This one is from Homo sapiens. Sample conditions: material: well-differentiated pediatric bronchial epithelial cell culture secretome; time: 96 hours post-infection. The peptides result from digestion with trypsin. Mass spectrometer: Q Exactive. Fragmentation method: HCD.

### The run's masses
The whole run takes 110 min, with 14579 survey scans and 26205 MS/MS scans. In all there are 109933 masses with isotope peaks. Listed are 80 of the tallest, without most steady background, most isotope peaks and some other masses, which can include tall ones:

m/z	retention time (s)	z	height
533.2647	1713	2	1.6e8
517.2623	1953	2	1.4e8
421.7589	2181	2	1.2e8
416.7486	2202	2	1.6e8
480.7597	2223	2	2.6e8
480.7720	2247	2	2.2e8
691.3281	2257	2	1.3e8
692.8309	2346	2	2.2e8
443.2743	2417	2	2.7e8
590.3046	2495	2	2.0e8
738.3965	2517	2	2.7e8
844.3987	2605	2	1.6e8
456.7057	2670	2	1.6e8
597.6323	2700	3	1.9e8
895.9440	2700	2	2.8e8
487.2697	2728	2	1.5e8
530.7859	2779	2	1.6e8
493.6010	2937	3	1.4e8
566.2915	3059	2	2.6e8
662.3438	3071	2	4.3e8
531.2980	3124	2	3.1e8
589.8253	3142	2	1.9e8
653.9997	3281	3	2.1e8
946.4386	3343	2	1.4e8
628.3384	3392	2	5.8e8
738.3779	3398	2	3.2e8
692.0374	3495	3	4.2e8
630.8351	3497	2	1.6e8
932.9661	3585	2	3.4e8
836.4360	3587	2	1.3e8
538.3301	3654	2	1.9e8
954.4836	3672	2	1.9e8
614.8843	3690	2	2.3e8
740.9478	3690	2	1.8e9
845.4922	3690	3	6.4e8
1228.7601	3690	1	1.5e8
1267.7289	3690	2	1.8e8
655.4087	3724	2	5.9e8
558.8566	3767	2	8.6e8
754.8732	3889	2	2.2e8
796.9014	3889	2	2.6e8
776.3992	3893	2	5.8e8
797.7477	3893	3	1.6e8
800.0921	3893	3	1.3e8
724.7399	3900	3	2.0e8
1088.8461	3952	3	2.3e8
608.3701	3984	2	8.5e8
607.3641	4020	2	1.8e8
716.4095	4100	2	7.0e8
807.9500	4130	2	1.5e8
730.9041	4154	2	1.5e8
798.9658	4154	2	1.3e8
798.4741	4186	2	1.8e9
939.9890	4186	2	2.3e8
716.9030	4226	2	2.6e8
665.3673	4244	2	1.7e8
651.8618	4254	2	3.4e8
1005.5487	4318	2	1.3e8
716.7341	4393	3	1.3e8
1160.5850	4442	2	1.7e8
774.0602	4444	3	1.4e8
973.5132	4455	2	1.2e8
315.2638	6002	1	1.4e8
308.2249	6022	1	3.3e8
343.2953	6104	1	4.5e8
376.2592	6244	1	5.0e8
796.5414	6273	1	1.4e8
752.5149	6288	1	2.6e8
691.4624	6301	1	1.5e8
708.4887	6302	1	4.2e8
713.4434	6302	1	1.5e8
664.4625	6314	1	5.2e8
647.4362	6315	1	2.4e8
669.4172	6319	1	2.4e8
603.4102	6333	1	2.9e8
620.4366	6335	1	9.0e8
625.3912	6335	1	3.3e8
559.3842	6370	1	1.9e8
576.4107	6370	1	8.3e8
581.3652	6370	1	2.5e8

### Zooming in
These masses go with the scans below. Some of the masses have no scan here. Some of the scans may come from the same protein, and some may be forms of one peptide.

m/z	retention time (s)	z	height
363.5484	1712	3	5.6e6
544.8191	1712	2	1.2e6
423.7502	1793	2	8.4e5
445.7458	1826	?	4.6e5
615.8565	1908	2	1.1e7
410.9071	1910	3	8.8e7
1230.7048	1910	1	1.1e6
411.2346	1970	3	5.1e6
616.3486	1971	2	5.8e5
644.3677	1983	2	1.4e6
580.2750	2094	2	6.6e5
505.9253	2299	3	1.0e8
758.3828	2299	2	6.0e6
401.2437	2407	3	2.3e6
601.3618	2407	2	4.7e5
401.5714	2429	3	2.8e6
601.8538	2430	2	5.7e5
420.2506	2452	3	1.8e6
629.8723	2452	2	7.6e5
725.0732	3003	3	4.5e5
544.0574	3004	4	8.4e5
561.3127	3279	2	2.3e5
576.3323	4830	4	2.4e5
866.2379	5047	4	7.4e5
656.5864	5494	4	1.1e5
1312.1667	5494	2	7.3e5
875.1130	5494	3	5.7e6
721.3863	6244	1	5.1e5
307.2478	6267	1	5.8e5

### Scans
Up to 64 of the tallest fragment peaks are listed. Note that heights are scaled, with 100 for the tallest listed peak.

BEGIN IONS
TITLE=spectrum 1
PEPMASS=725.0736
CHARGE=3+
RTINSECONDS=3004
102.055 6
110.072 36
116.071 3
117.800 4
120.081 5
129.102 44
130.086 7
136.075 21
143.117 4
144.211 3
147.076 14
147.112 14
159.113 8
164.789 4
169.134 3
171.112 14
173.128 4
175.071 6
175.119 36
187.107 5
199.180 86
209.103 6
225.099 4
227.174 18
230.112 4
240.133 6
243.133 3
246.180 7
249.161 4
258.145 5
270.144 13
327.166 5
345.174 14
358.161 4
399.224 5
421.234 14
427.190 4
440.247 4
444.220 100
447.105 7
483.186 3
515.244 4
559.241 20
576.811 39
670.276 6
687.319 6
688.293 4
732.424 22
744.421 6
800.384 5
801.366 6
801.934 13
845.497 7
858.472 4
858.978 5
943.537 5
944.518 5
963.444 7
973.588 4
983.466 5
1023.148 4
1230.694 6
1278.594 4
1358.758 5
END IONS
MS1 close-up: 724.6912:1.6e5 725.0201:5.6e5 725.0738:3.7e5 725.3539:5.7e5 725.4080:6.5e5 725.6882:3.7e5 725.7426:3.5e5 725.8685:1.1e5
Interpreted peaks:
m/z 147.112: y1
m/z 246.180: y2
m/z 732.424: y7
m/z 845.497: y8
m/z 973.588: y9
m/z 1230.694: y12
m/z 744.421: y14^2
m/z 801.934: y15^2
m/z 858.472: y16^2
m/z 943.537: y18^2
m/z 175.071: b2
m/z 345.174: b4
m/z 129.102: y1-H2O
m/z 130.086: y1-NH3
m/z 270.144: b3-H2O
m/z 327.166: b4-H2O
m/z 440.247: b5-H2O
m/z 147.076: a2
m/z 102.055: Imm-E
m/z 858.978: y16^2 iso1
Candidates:
* SSIGLIN[+0.9840]EKAADKLGSTQIVK | secure, 99%

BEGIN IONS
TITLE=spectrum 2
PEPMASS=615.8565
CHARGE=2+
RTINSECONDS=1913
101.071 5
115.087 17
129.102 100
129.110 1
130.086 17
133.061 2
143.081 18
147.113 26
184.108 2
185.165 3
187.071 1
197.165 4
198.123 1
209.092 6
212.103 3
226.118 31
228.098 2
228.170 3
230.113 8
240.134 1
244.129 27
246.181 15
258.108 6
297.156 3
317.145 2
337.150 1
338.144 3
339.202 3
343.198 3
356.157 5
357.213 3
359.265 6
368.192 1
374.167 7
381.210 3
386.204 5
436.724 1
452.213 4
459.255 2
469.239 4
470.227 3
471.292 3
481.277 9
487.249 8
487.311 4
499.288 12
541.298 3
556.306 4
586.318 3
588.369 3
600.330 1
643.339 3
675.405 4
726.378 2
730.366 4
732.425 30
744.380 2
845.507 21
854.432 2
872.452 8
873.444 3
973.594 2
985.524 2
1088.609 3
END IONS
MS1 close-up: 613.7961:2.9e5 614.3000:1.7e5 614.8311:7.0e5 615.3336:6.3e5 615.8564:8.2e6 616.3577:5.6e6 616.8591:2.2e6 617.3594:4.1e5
Compared with scan 1, this peptide measures about 942.50 Da lighter. Shared peaks include scan 1's y1, y2, y7, y8 and y9.
Interpreted peaks:
m/z 147.113: y1
m/z 246.181: y2
m/z 359.265: y3
m/z 588.369: y5
m/z 675.405: y6
m/z 732.425: y7
m/z 845.507: y8
m/z 973.594: y9
m/z 487.311: y9^2
m/z 143.081: b2
m/z 258.108: b3
m/z 386.204: b4
m/z 499.288: b5
m/z 556.306: b6
m/z 643.339: b7
m/z 744.380: b8
m/z 872.452: b9
m/z 436.724: b9^2
m/z 985.524: b10
m/z 129.102: y1-H2O
m/z 130.086: y1-NH3
m/z 228.170: y2-H2O
m/z 368.192: b4-H2O
m/z 481.277: b5-H2O
m/z 726.378: b8-H2O
m/z 854.432: b9-H2O
m/z 115.087: a2
m/z 230.113: a3
m/z 471.292: a5
m/z 187.071: internal-AD
m/z 244.129: internal-DK
m/z 317.145: internal-STQ
m/z 343.198: internal-TQI
m/z 357.213: internal-DKL
m/z 374.167: internal-GSTQ
m/z 101.071: Imm-Q
Candidates:
* AADKLGSTQIVK | secure, 99%

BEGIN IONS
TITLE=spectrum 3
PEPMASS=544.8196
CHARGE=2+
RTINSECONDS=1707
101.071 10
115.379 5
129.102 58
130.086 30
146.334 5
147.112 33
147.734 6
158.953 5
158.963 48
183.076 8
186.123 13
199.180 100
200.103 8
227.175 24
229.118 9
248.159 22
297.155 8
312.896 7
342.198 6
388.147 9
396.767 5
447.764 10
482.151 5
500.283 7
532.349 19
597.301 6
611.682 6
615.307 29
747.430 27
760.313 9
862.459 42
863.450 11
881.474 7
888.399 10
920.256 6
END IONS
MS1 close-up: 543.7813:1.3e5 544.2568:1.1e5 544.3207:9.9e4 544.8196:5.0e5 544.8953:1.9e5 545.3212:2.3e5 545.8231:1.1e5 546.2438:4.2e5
Interpreted peaks:
m/z 147.112: y1
m/z 248.159: y2
m/z 532.349: y5
m/z 747.430: y7
m/z 862.459: y8
m/z 227.175: b2
m/z 342.198: b3
m/z 129.102: y1-H2O
m/z 130.086: y1-NH3
m/z 199.180: a2
m/z 186.123: internal-GK
m/z 229.118: internal-LD
m/z 388.147: internal-DSQG
m/z 101.071: Imm-Q
Candidates:
* LLDSQGKVTK | secure, 99%

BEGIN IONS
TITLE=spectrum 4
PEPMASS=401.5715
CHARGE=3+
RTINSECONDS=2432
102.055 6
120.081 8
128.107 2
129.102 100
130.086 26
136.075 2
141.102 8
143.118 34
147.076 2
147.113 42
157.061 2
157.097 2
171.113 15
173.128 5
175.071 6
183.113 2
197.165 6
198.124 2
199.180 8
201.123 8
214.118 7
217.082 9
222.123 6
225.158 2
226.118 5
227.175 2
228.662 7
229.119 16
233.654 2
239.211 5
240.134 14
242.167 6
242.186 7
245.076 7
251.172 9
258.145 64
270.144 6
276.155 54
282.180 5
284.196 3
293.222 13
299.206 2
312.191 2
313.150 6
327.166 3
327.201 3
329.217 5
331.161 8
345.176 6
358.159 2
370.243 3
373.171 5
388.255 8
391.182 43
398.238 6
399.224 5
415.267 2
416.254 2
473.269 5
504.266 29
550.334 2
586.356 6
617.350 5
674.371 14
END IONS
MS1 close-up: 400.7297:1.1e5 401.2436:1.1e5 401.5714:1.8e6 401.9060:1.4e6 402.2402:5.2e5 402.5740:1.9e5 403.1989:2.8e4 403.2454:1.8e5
Interpreted peaks:
m/z 147.113: y1
m/z 276.155: y2
m/z 391.182: y3
m/z 504.266: y4
m/z 617.350: y5
m/z 674.371: y6
m/z 242.186: b2
m/z 329.217: b3
m/z 416.254: b4
m/z 586.356: b6
m/z 129.102: y1-H2O
m/z 130.086: y1-NH3
m/z 258.145: y2-H2O
m/z 373.171: y3-H2O
m/z 225.158: b2-NH3
m/z 312.191: b3-NH3
m/z 398.238: b4-H2O
m/z 399.224: b4-NH3
m/z 388.255: a4
m/z 143.118: internal-IG-CO
m/z 147.076: internal-SS-CO
m/z 157.061: internal-SS-H2O
m/z 171.113: internal-IG
m/z 173.128: internal-SI-CO
m/z 175.071: internal-SS
m/z 183.113: internal-SI-H2O
m/z 199.180: internal-LI-CO
m/z 201.123: internal-SI
m/z 217.082: internal-N[+0.9840]E-CO
m/z 227.175: internal-LI
m/z 229.119: internal-IN[+0.9840]
m/z 245.076: internal-N[+0.9840]E
m/z 284.196: internal-IGL
m/z 345.176: internal-SSIG
m/z 358.159: internal-IN[+0.9840]E
m/z 102.055: Imm-E
Candidates:
* LKSSIGLIN[+0.9840]EK | secure, 99%

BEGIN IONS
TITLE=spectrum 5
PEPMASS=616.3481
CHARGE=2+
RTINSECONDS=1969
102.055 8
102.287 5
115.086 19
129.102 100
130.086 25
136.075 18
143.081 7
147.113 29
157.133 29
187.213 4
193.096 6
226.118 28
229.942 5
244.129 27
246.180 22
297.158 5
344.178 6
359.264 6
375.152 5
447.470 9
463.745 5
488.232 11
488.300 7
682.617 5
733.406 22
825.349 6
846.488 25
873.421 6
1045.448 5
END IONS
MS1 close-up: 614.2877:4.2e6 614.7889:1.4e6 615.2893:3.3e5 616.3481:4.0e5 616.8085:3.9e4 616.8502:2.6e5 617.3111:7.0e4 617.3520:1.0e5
Compared with scan 2, the neutral mass is about 0.98 Da heavier. Recurring here: that scan's b2, y1, y2 and y3. Moved by the same mass: that scan's b9 to 873.421, y7 to 733.406, y8 to 846.488.
Interpreted peaks:
m/z 147.113: y1
m/z 246.180: y2
m/z 359.264: y3
m/z 733.406: y7
m/z 846.488: y8
m/z 143.081: b2
m/z 873.421: b9
m/z 129.102: y1-H2O
m/z 130.086: y1-NH3
m/z 115.086: a2
m/z 344.178: internal-TQ[+0.9840]I
m/z 375.152: internal-GSTQ[+0.9840]
Candidates:
* AADKLGSTQ[+0.9840]IVK | probable, 95%

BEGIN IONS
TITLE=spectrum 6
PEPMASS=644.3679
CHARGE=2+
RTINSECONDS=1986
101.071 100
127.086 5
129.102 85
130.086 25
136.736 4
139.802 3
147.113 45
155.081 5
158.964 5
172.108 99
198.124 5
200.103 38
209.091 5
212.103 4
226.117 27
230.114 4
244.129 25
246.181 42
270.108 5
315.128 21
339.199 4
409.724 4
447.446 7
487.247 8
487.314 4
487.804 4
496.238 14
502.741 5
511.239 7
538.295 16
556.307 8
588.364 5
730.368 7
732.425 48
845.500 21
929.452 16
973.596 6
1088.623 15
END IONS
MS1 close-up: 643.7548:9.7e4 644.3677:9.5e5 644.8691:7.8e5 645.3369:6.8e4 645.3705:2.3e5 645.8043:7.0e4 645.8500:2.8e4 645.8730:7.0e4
Against scan 2, this peptide measures about 57.02 Da heavier. Shared peaks include scan 2's y1, y2, y5, y7, y8, y9 and y9^2. Moved by the same mass: scan 2's b2 to 200.103, b3 to 315.128, b5 to 556.307.
Interpreted peaks:
m/z 147.113: y1
m/z 246.181: y2
m/z 588.364: y5
m/z 732.425: y7
m/z 845.500: y8
m/z 973.596: y9
m/z 487.314: y9^2
m/z 1088.623: y10
m/z 200.103: b2
m/z 315.128: b3
m/z 556.307: b5
m/z 929.452: b9
m/z 129.102: y1-H2O
m/z 130.086: y1-NH3
m/z 538.295: b5-H2O
m/z 101.071: a1
m/z 172.108: a2
m/z 212.103: internal-TQ-H2O
m/z 230.114: internal-TQ
m/z 244.129: internal-DK
Candidates:
* [+57.0215]-AADKLGSTQIVK | favoured, 70%

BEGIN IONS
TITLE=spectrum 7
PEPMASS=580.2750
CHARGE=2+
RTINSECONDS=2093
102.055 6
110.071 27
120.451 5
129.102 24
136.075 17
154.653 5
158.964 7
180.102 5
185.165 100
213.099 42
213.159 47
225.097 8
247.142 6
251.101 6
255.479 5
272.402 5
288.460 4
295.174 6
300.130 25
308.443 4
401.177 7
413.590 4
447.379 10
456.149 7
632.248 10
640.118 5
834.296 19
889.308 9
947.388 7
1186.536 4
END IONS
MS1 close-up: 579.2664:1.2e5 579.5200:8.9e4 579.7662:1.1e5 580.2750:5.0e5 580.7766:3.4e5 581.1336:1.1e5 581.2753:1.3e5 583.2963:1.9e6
Interpreted peaks:
m/z 213.099: y2
m/z 300.130: y3
m/z 401.177: y4
m/z 632.248: y6
m/z 834.296: y8
m/z 947.388: y9
m/z 213.159: b2
m/z 185.165: a2
m/z 225.097: internal-SH
m/z 110.071: Imm-H
Candidates:
* LVLSDC[+57.0215]ATSHG | secure, 99%

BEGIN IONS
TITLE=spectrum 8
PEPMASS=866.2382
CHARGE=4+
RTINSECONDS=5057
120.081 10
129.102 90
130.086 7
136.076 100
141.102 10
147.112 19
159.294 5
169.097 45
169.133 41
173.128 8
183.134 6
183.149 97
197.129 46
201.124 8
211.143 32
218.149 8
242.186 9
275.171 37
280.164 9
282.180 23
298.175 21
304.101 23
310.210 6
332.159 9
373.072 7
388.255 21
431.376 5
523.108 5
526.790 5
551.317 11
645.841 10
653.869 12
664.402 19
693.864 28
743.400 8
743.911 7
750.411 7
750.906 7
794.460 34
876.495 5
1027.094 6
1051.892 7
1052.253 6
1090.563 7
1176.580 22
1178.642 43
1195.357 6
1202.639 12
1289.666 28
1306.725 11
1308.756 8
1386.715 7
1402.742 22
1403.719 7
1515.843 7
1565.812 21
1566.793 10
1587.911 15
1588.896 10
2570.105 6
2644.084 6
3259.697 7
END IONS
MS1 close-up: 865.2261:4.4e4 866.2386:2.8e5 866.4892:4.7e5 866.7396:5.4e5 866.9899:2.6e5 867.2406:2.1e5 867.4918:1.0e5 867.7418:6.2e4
Interpreted peaks:
m/z 147.112: y1
m/z 218.149: y2
m/z 275.171: y3
m/z 388.255: y4
m/z 551.317: y5
m/z 664.402: y6
m/z 1178.642: y11
m/z 1306.725: y12
m/z 653.869: y12^2
m/z 1587.911: y15
m/z 794.460: y15^2
m/z 197.129: b2
m/z 310.210: b3
m/z 743.400: b13^2
m/z 129.102: y1-H2O
m/z 130.086: y1-NH3
m/z 201.124: y2-NH3
m/z 169.133: a2
m/z 141.102: internal-PA-CO
m/z 169.097: internal-PA
m/z 183.149: internal-PI-CO
m/z 211.143: internal-PI
m/z 242.186: internal-IK
m/z 280.164: internal-PIS-H2O
m/z 282.180: internal-PAI
m/z 298.175: internal-PIS
m/z 332.159: internal-YPA
m/z 120.081: Imm-F
m/z 136.076: Imm-Y
Candidates:
* VPISLSIDRLEFDLLYPAIKGDTIQLYLGAK | probable, 90%

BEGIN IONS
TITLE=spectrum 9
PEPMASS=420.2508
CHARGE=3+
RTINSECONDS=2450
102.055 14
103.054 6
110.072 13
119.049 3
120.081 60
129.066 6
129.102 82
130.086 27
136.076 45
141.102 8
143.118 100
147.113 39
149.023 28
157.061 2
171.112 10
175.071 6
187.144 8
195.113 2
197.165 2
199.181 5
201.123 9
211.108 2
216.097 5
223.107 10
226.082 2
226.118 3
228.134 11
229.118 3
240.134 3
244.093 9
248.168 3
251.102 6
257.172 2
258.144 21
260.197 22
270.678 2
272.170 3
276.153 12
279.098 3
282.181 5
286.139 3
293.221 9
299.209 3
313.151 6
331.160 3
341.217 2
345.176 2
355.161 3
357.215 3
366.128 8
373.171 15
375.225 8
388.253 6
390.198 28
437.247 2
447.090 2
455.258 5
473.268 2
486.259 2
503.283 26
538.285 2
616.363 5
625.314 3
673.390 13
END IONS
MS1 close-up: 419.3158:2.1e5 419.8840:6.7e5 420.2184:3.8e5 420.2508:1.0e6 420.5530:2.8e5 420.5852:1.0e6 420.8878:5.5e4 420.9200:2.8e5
Against scan 4, this peptide measures about 56.04 Da heavier. Recurring here: that scan's y1 and y2. Shifted by that mass: that scan's y5 to 673.390 (y6 here).
Interpreted peaks:
m/z 147.113: y1
m/z 276.153: y2
m/z 390.198: y3
m/z 503.283: y4
m/z 616.363: y5
m/z 673.390: y6
m/z 437.247: y8^2
m/z 171.112: b1
m/z 299.209: b2
m/z 473.268: b4
m/z 129.102: y1-H2O
m/z 130.086: y1-NH3
m/z 258.144: y2-H2O
m/z 373.171: y3-NH3
m/z 486.259: y4-NH3
m/z 282.181: b2-NH3
m/z 141.102: b2-H2O^2
m/z 455.258: b4-H2O
m/z 228.134: b4-H2O^2
m/z 143.118: a1
m/z 157.061: internal-SS-H2O
m/z 175.071: internal-SS
m/z 201.123: internal-SI
m/z 216.097: internal-NE-CO
m/z 226.082: internal-NE-H2O
m/z 244.093: internal-NE
m/z 341.217: internal-LIN
m/z 345.176: internal-SSIG
m/z 102.055: Imm-E
Candidates:
* [+57.0215]-LKSSIGLINEK | probable, 85%

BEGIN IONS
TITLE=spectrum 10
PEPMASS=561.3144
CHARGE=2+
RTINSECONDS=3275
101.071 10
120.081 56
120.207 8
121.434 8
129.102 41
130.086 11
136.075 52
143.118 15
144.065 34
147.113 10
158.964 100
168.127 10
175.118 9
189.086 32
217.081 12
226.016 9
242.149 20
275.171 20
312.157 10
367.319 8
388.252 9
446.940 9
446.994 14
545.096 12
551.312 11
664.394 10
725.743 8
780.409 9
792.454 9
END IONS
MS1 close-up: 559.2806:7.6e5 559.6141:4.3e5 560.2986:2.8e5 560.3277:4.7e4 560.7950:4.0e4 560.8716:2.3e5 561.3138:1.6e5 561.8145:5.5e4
Compared with scan 8, this peptide measures about 2340.31 Da lighter. The peaks in common include scan 8's y1, y3, y4, y5 and y6.
Interpreted peaks:
m/z 147.113: y1
m/z 275.171: y3
m/z 388.252: y4
m/z 551.312: y5
m/z 664.394: y6
m/z 792.454: y7
m/z 217.081: b2
m/z 129.102: y1-H2O
m/z 130.086: y1-NH3
m/z 312.157: b3-H2O
m/z 189.086: a2
m/z 242.149: internal-LGA
m/z 101.071: Imm-Q
m/z 136.075: Imm-Y
Candidates:
* DTIQLYLGAK | secure, 99%

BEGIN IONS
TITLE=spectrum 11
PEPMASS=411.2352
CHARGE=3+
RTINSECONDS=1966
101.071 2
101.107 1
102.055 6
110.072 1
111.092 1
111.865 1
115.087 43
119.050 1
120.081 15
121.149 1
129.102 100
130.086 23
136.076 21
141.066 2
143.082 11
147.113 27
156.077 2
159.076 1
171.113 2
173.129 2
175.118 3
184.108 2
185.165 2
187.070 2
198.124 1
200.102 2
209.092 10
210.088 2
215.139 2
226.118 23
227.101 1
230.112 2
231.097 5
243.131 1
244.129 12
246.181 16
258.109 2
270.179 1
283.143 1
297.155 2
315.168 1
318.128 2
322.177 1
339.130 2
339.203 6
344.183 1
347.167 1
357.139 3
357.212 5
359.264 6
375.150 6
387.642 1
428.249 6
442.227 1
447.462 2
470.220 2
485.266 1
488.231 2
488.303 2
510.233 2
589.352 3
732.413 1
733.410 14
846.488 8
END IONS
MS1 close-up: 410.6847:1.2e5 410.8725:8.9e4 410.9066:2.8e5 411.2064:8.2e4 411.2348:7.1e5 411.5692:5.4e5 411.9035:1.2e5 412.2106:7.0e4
The same neutral mass as scan 5, in a different charge state and at about the same time. Recurring here: that scan's b2, y1, y2, y3, y7 and y8.
Interpreted peaks:
m/z 147.113: y1
m/z 246.181: y2
m/z 359.264: y3
m/z 488.303: y4
m/z 589.352: y5
m/z 733.410: y7
m/z 846.488: y8
m/z 143.082: b2
m/z 258.109: b3
m/z 322.177: b7^2
m/z 129.102: y1-H2O
m/z 130.086: y1-NH3
m/z 115.087: a2
m/z 230.112: a3
m/z 315.168: internal-ADK
m/z 318.128: internal-STQ[+0.9840]
m/z 344.183: internal-TQ[+0.9840]I
m/z 357.212: internal-DKL
m/z 375.150: internal-GSTQ[+0.9840]
m/z 428.249: internal-ADKL
m/z 101.107: Imm-K
Candidates:
* AADKLGSTQ[+0.9840]IVK | secure, 99%

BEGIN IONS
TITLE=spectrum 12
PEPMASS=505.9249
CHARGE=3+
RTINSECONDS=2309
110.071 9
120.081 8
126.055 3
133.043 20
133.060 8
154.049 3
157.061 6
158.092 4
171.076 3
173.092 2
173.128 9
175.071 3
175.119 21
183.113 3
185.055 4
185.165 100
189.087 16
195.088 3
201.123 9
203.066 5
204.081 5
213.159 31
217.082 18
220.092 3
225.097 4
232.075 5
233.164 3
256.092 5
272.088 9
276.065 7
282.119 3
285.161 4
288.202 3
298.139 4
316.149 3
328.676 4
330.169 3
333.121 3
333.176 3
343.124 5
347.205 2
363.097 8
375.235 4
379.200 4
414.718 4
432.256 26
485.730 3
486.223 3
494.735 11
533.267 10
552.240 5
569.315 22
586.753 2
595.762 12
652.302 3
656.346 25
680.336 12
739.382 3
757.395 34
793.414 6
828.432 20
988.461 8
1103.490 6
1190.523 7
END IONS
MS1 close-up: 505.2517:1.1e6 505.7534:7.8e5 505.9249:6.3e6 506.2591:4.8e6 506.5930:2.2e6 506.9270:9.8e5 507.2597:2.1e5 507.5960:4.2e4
Compared with scan 7, the neutral mass is about 356.22 Da heavier. Recurring here: scan 7's b2. Moved by the same mass: that scan's y2 to 569.315 (y5 here), y3 to 656.346 (y6 here), y4 to 757.395 (y7 here), y6 to 988.461 (y9 here), y8 to 1190.523 (y11 here).
Interpreted peaks:
m/z 175.119: y1
m/z 288.202: y2
m/z 375.235: y3
m/z 432.256: y4
m/z 569.315: y5
m/z 285.161: y5^2
m/z 656.346: y6
m/z 328.676: y6^2
m/z 757.395: y7
m/z 379.200: y7^2
m/z 828.432: y8
m/z 414.718: y8^2
m/z 988.461: y9
m/z 494.735: y9^2
m/z 1103.490: y10
m/z 1190.523: y11
m/z 595.762: y11^2
m/z 652.302: y12^2
m/z 213.159: b2
m/z 158.092: y1-NH3
m/z 739.382: y7-H2O
m/z 485.730: y9-H2O^2
m/z 486.223: y9-NH3^2
m/z 586.753: y11-H2O^2
m/z 185.165: a2
m/z 171.076: internal-TS-H2O
m/z 173.092: internal-AT
m/z 173.128: internal-LS-CO
m/z 175.071: internal-SD-CO
m/z 183.113: internal-LS-H2O
m/z 185.055: internal-SD-H2O
m/z 189.087: internal-TS
m/z 195.088: internal-HG
m/z 201.123: internal-LS
m/z 203.066: internal-SD
m/z 204.081: internal-C[+57.0215]A-CO
m/z 225.097: internal-SH
m/z 232.075: internal-C[+57.0215]A
m/z 276.065: internal-DC[+57.0215]
m/z 282.119: internal-SHG
m/z 298.139: internal-LSD-H2O
m/z 316.149: internal-LSD
m/z 333.121: internal-C[+57.0215]AT
m/z 363.097: internal-SDC[+57.0215]
m/z 110.071: Imm-H
m/z 133.043: Imm-C(cam)
Candidates:
* LVLSDC[+57.0215]ATSHGSLR | secure, 99%

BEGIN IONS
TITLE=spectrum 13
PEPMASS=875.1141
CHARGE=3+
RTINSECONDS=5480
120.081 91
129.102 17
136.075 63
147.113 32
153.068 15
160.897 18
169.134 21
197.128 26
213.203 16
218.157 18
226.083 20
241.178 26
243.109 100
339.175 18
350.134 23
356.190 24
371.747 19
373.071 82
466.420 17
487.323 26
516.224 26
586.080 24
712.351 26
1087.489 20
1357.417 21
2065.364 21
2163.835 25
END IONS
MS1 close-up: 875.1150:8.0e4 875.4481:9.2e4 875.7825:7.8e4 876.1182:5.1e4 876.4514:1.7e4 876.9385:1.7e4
Interpreted peaks:
m/z 147.113: y1
m/z 487.323: y4
m/z 243.109: b2
m/z 356.190: b3
m/z 516.224: b4
m/z 712.351: b6
m/z 129.102: y1-H2O
m/z 226.083: b2-NH3
m/z 169.134: internal-PV-CO
m/z 197.128: internal-PV
m/z 350.134: internal-YAD
m/z 120.081: Imm-F
m/z 136.075: Imm-Y
Candidates:
* NQLC[+57.0215]PVIEASFNGMYADLLQLVK | probable, 90%

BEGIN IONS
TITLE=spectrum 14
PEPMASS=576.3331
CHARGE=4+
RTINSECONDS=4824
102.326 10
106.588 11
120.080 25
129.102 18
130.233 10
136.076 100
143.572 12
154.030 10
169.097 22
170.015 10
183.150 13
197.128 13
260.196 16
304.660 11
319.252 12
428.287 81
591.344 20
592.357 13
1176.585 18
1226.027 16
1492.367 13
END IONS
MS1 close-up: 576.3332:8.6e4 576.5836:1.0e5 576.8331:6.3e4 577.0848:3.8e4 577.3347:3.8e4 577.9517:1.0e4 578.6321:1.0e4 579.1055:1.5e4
Interpreted peaks:
m/z 260.196: y2
m/z 428.287: y4
m/z 591.344: y5
m/z 197.128: b2
m/z 129.102: y1-H2O
m/z 169.097: internal-PA
m/z 120.080: Imm-F
m/z 136.076: Imm-Y
Candidates:
* VPISLSIDRLEFDLLYPAIK | uncertain, 60%

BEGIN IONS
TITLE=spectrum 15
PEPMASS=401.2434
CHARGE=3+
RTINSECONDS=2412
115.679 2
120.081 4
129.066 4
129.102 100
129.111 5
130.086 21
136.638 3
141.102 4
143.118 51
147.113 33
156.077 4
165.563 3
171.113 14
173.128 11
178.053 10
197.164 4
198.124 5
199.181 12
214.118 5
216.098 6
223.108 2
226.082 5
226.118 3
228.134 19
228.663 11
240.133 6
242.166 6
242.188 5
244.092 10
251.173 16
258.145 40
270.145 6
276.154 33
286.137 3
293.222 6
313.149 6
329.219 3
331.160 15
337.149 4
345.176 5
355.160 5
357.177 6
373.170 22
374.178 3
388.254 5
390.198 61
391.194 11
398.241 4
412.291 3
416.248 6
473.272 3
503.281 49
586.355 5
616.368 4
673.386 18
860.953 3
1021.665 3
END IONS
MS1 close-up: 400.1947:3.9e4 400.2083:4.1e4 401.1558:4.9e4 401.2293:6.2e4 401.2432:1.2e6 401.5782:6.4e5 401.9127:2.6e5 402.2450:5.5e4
Against scan 9, the neutral mass is about 57.02 Da lighter. The peaks in common include scan 9's y1, y2, y3, y4, y5 and y6. Shifted by that mass: scan 9's b2 to 242.188, b4 to 416.248.
Interpreted peaks:
m/z 147.113: y1
m/z 276.154: y2
m/z 390.198: y3
m/z 503.281: y4
m/z 616.368: y5
m/z 673.386: y6
m/z 242.188: b2
m/z 329.219: b3
m/z 416.248: b4
m/z 586.355: b6
m/z 129.102: y1-H2O
m/z 130.086: y1-NH3
m/z 258.145: y2-H2O
m/z 373.170: y3-NH3
m/z 398.241: b4-H2O
m/z 388.254: a4
m/z 143.118: internal-IG-CO
m/z 171.113: internal-IG
m/z 216.098: internal-NE-CO
m/z 226.082: internal-NE-H2O
m/z 228.134: internal-IN
m/z 244.092: internal-NE
m/z 345.176: internal-SSIG
m/z 357.177: internal-INE
Candidates:
* LKSSIGLINEK | secure, 99%

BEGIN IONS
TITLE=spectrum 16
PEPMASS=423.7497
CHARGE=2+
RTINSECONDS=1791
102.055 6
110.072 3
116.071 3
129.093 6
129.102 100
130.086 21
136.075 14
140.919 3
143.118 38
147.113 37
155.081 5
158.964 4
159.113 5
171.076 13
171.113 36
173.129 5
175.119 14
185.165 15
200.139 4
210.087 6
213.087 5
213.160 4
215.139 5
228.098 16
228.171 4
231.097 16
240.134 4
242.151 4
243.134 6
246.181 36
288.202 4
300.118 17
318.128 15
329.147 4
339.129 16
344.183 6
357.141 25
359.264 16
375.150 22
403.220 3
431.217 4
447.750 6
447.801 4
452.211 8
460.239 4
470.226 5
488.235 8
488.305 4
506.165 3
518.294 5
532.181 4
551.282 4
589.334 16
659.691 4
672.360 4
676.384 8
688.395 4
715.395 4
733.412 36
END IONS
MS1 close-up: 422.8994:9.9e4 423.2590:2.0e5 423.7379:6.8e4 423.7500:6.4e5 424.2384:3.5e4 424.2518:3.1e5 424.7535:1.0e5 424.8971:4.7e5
Relative to scan 5, the neutral mass is about 385.20 Da lighter. Recurring here: that scan's y1, y2, y3 and y7. Moved by the same mass: that scan's b9 to 488.235 (b5 here).
Interpreted peaks:
m/z 147.113: y1
m/z 246.181: y2
m/z 359.264: y3
m/z 488.305: y4
m/z 676.384: y6
m/z 733.412: y7
m/z 171.113: b2
m/z 488.235: b5
m/z 129.102: y1-H2O
m/z 130.086: y1-NH3
m/z 228.171: y2-H2O
m/z 715.395: y7-H2O
m/z 240.134: b3-H2O
m/z 470.226: b5-H2O
m/z 143.118: a2
m/z 460.239: a5
m/z 300.118: internal-STQ[+0.9840]-H2O
m/z 318.128: internal-STQ[+0.9840]
m/z 344.183: internal-TQ[+0.9840]I
m/z 375.150: internal-GSTQ[+0.9840]
m/z 431.217: internal-STQ[+0.9840]I
Candidates:
* LGSTQ[+0.9840]IVK | secure, 99%

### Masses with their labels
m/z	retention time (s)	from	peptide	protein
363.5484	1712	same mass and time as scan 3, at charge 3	LLDSQGKVTK	BPIFB1
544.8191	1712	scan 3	LLDSQGKVTK	BPIFB1
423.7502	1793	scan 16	LGSTQ[+0.9840]IVK	BPIFB1
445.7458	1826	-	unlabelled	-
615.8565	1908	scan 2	AADKLGSTQIVK	BPIFB1
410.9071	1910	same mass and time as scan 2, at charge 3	AADKLGSTQIVK	BPIFB1
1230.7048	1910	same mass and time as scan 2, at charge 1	AADKLGSTQIVK	BPIFB1
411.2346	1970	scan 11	AADKLGSTQ[+0.9840]IVK	BPIFB1
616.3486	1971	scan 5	AADKLGSTQ[+0.9840]IVK	BPIFB1
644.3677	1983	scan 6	[+57.0215]-AADKLGSTQIVK (uncertain)	BPIFB1, if the peptide is right
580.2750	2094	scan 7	LVLSDC[+57.0215]ATSHG	BPIFB1
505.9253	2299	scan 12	LVLSDC[+57.0215]ATSHGSLR	BPIFB1
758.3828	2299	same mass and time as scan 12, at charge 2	LVLSDC[+57.0215]ATSHGSLR	BPIFB1
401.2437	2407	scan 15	LKSSIGLINEK	BPIFB1
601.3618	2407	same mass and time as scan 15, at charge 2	LKSSIGLINEK	BPIFB1
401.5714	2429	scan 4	LKSSIGLIN[+0.9840]EK	BPIFB1
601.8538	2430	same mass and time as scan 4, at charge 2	LKSSIGLIN[+0.9840]EK	BPIFB1
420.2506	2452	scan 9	[+57.0215]-LKSSIGLINEK	BPIFB1
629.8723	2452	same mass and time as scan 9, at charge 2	[+57.0215]-LKSSIGLINEK	BPIFB1
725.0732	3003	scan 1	SSIGLIN[+0.9840]EKAADKLGSTQIVK	BPIFB1
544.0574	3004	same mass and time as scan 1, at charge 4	SSIGLIN[+0.9840]EKAADKLGSTQIVK	BPIFB1
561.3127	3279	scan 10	DTIQLYLGAK	BPIFB1
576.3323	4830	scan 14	VPISLSIDRLEFDLLYPAIK (uncertain)	BPIFB1, if the peptide is right
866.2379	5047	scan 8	VPISLSIDRLEFDLLYPAIKGDTIQLYLGAK	BPIFB1
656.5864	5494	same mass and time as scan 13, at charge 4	NQLC[+57.0215]PVIEASFNGMYADLLQLVK	BPIFB1
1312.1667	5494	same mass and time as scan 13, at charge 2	NQLC[+57.0215]PVIEASFNGMYADLLQLVK	BPIFB1
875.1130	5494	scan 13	NQLC[+57.0215]PVIEASFNGMYADLLQLVK	BPIFB1
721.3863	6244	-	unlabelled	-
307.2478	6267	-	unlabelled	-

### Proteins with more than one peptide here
- Scans 1, 2, 3, 4, 5, 7, 8, 9, 10, 11, 12, 13, 15 and 16: 10 peptides of BPI fold-containing family B member 1 (BPIFB1, Q8TDL5). These scans cover residues 153-166, 198-261 and 317-339 of its 484 residues. Scans 6 and 14 may belong here too.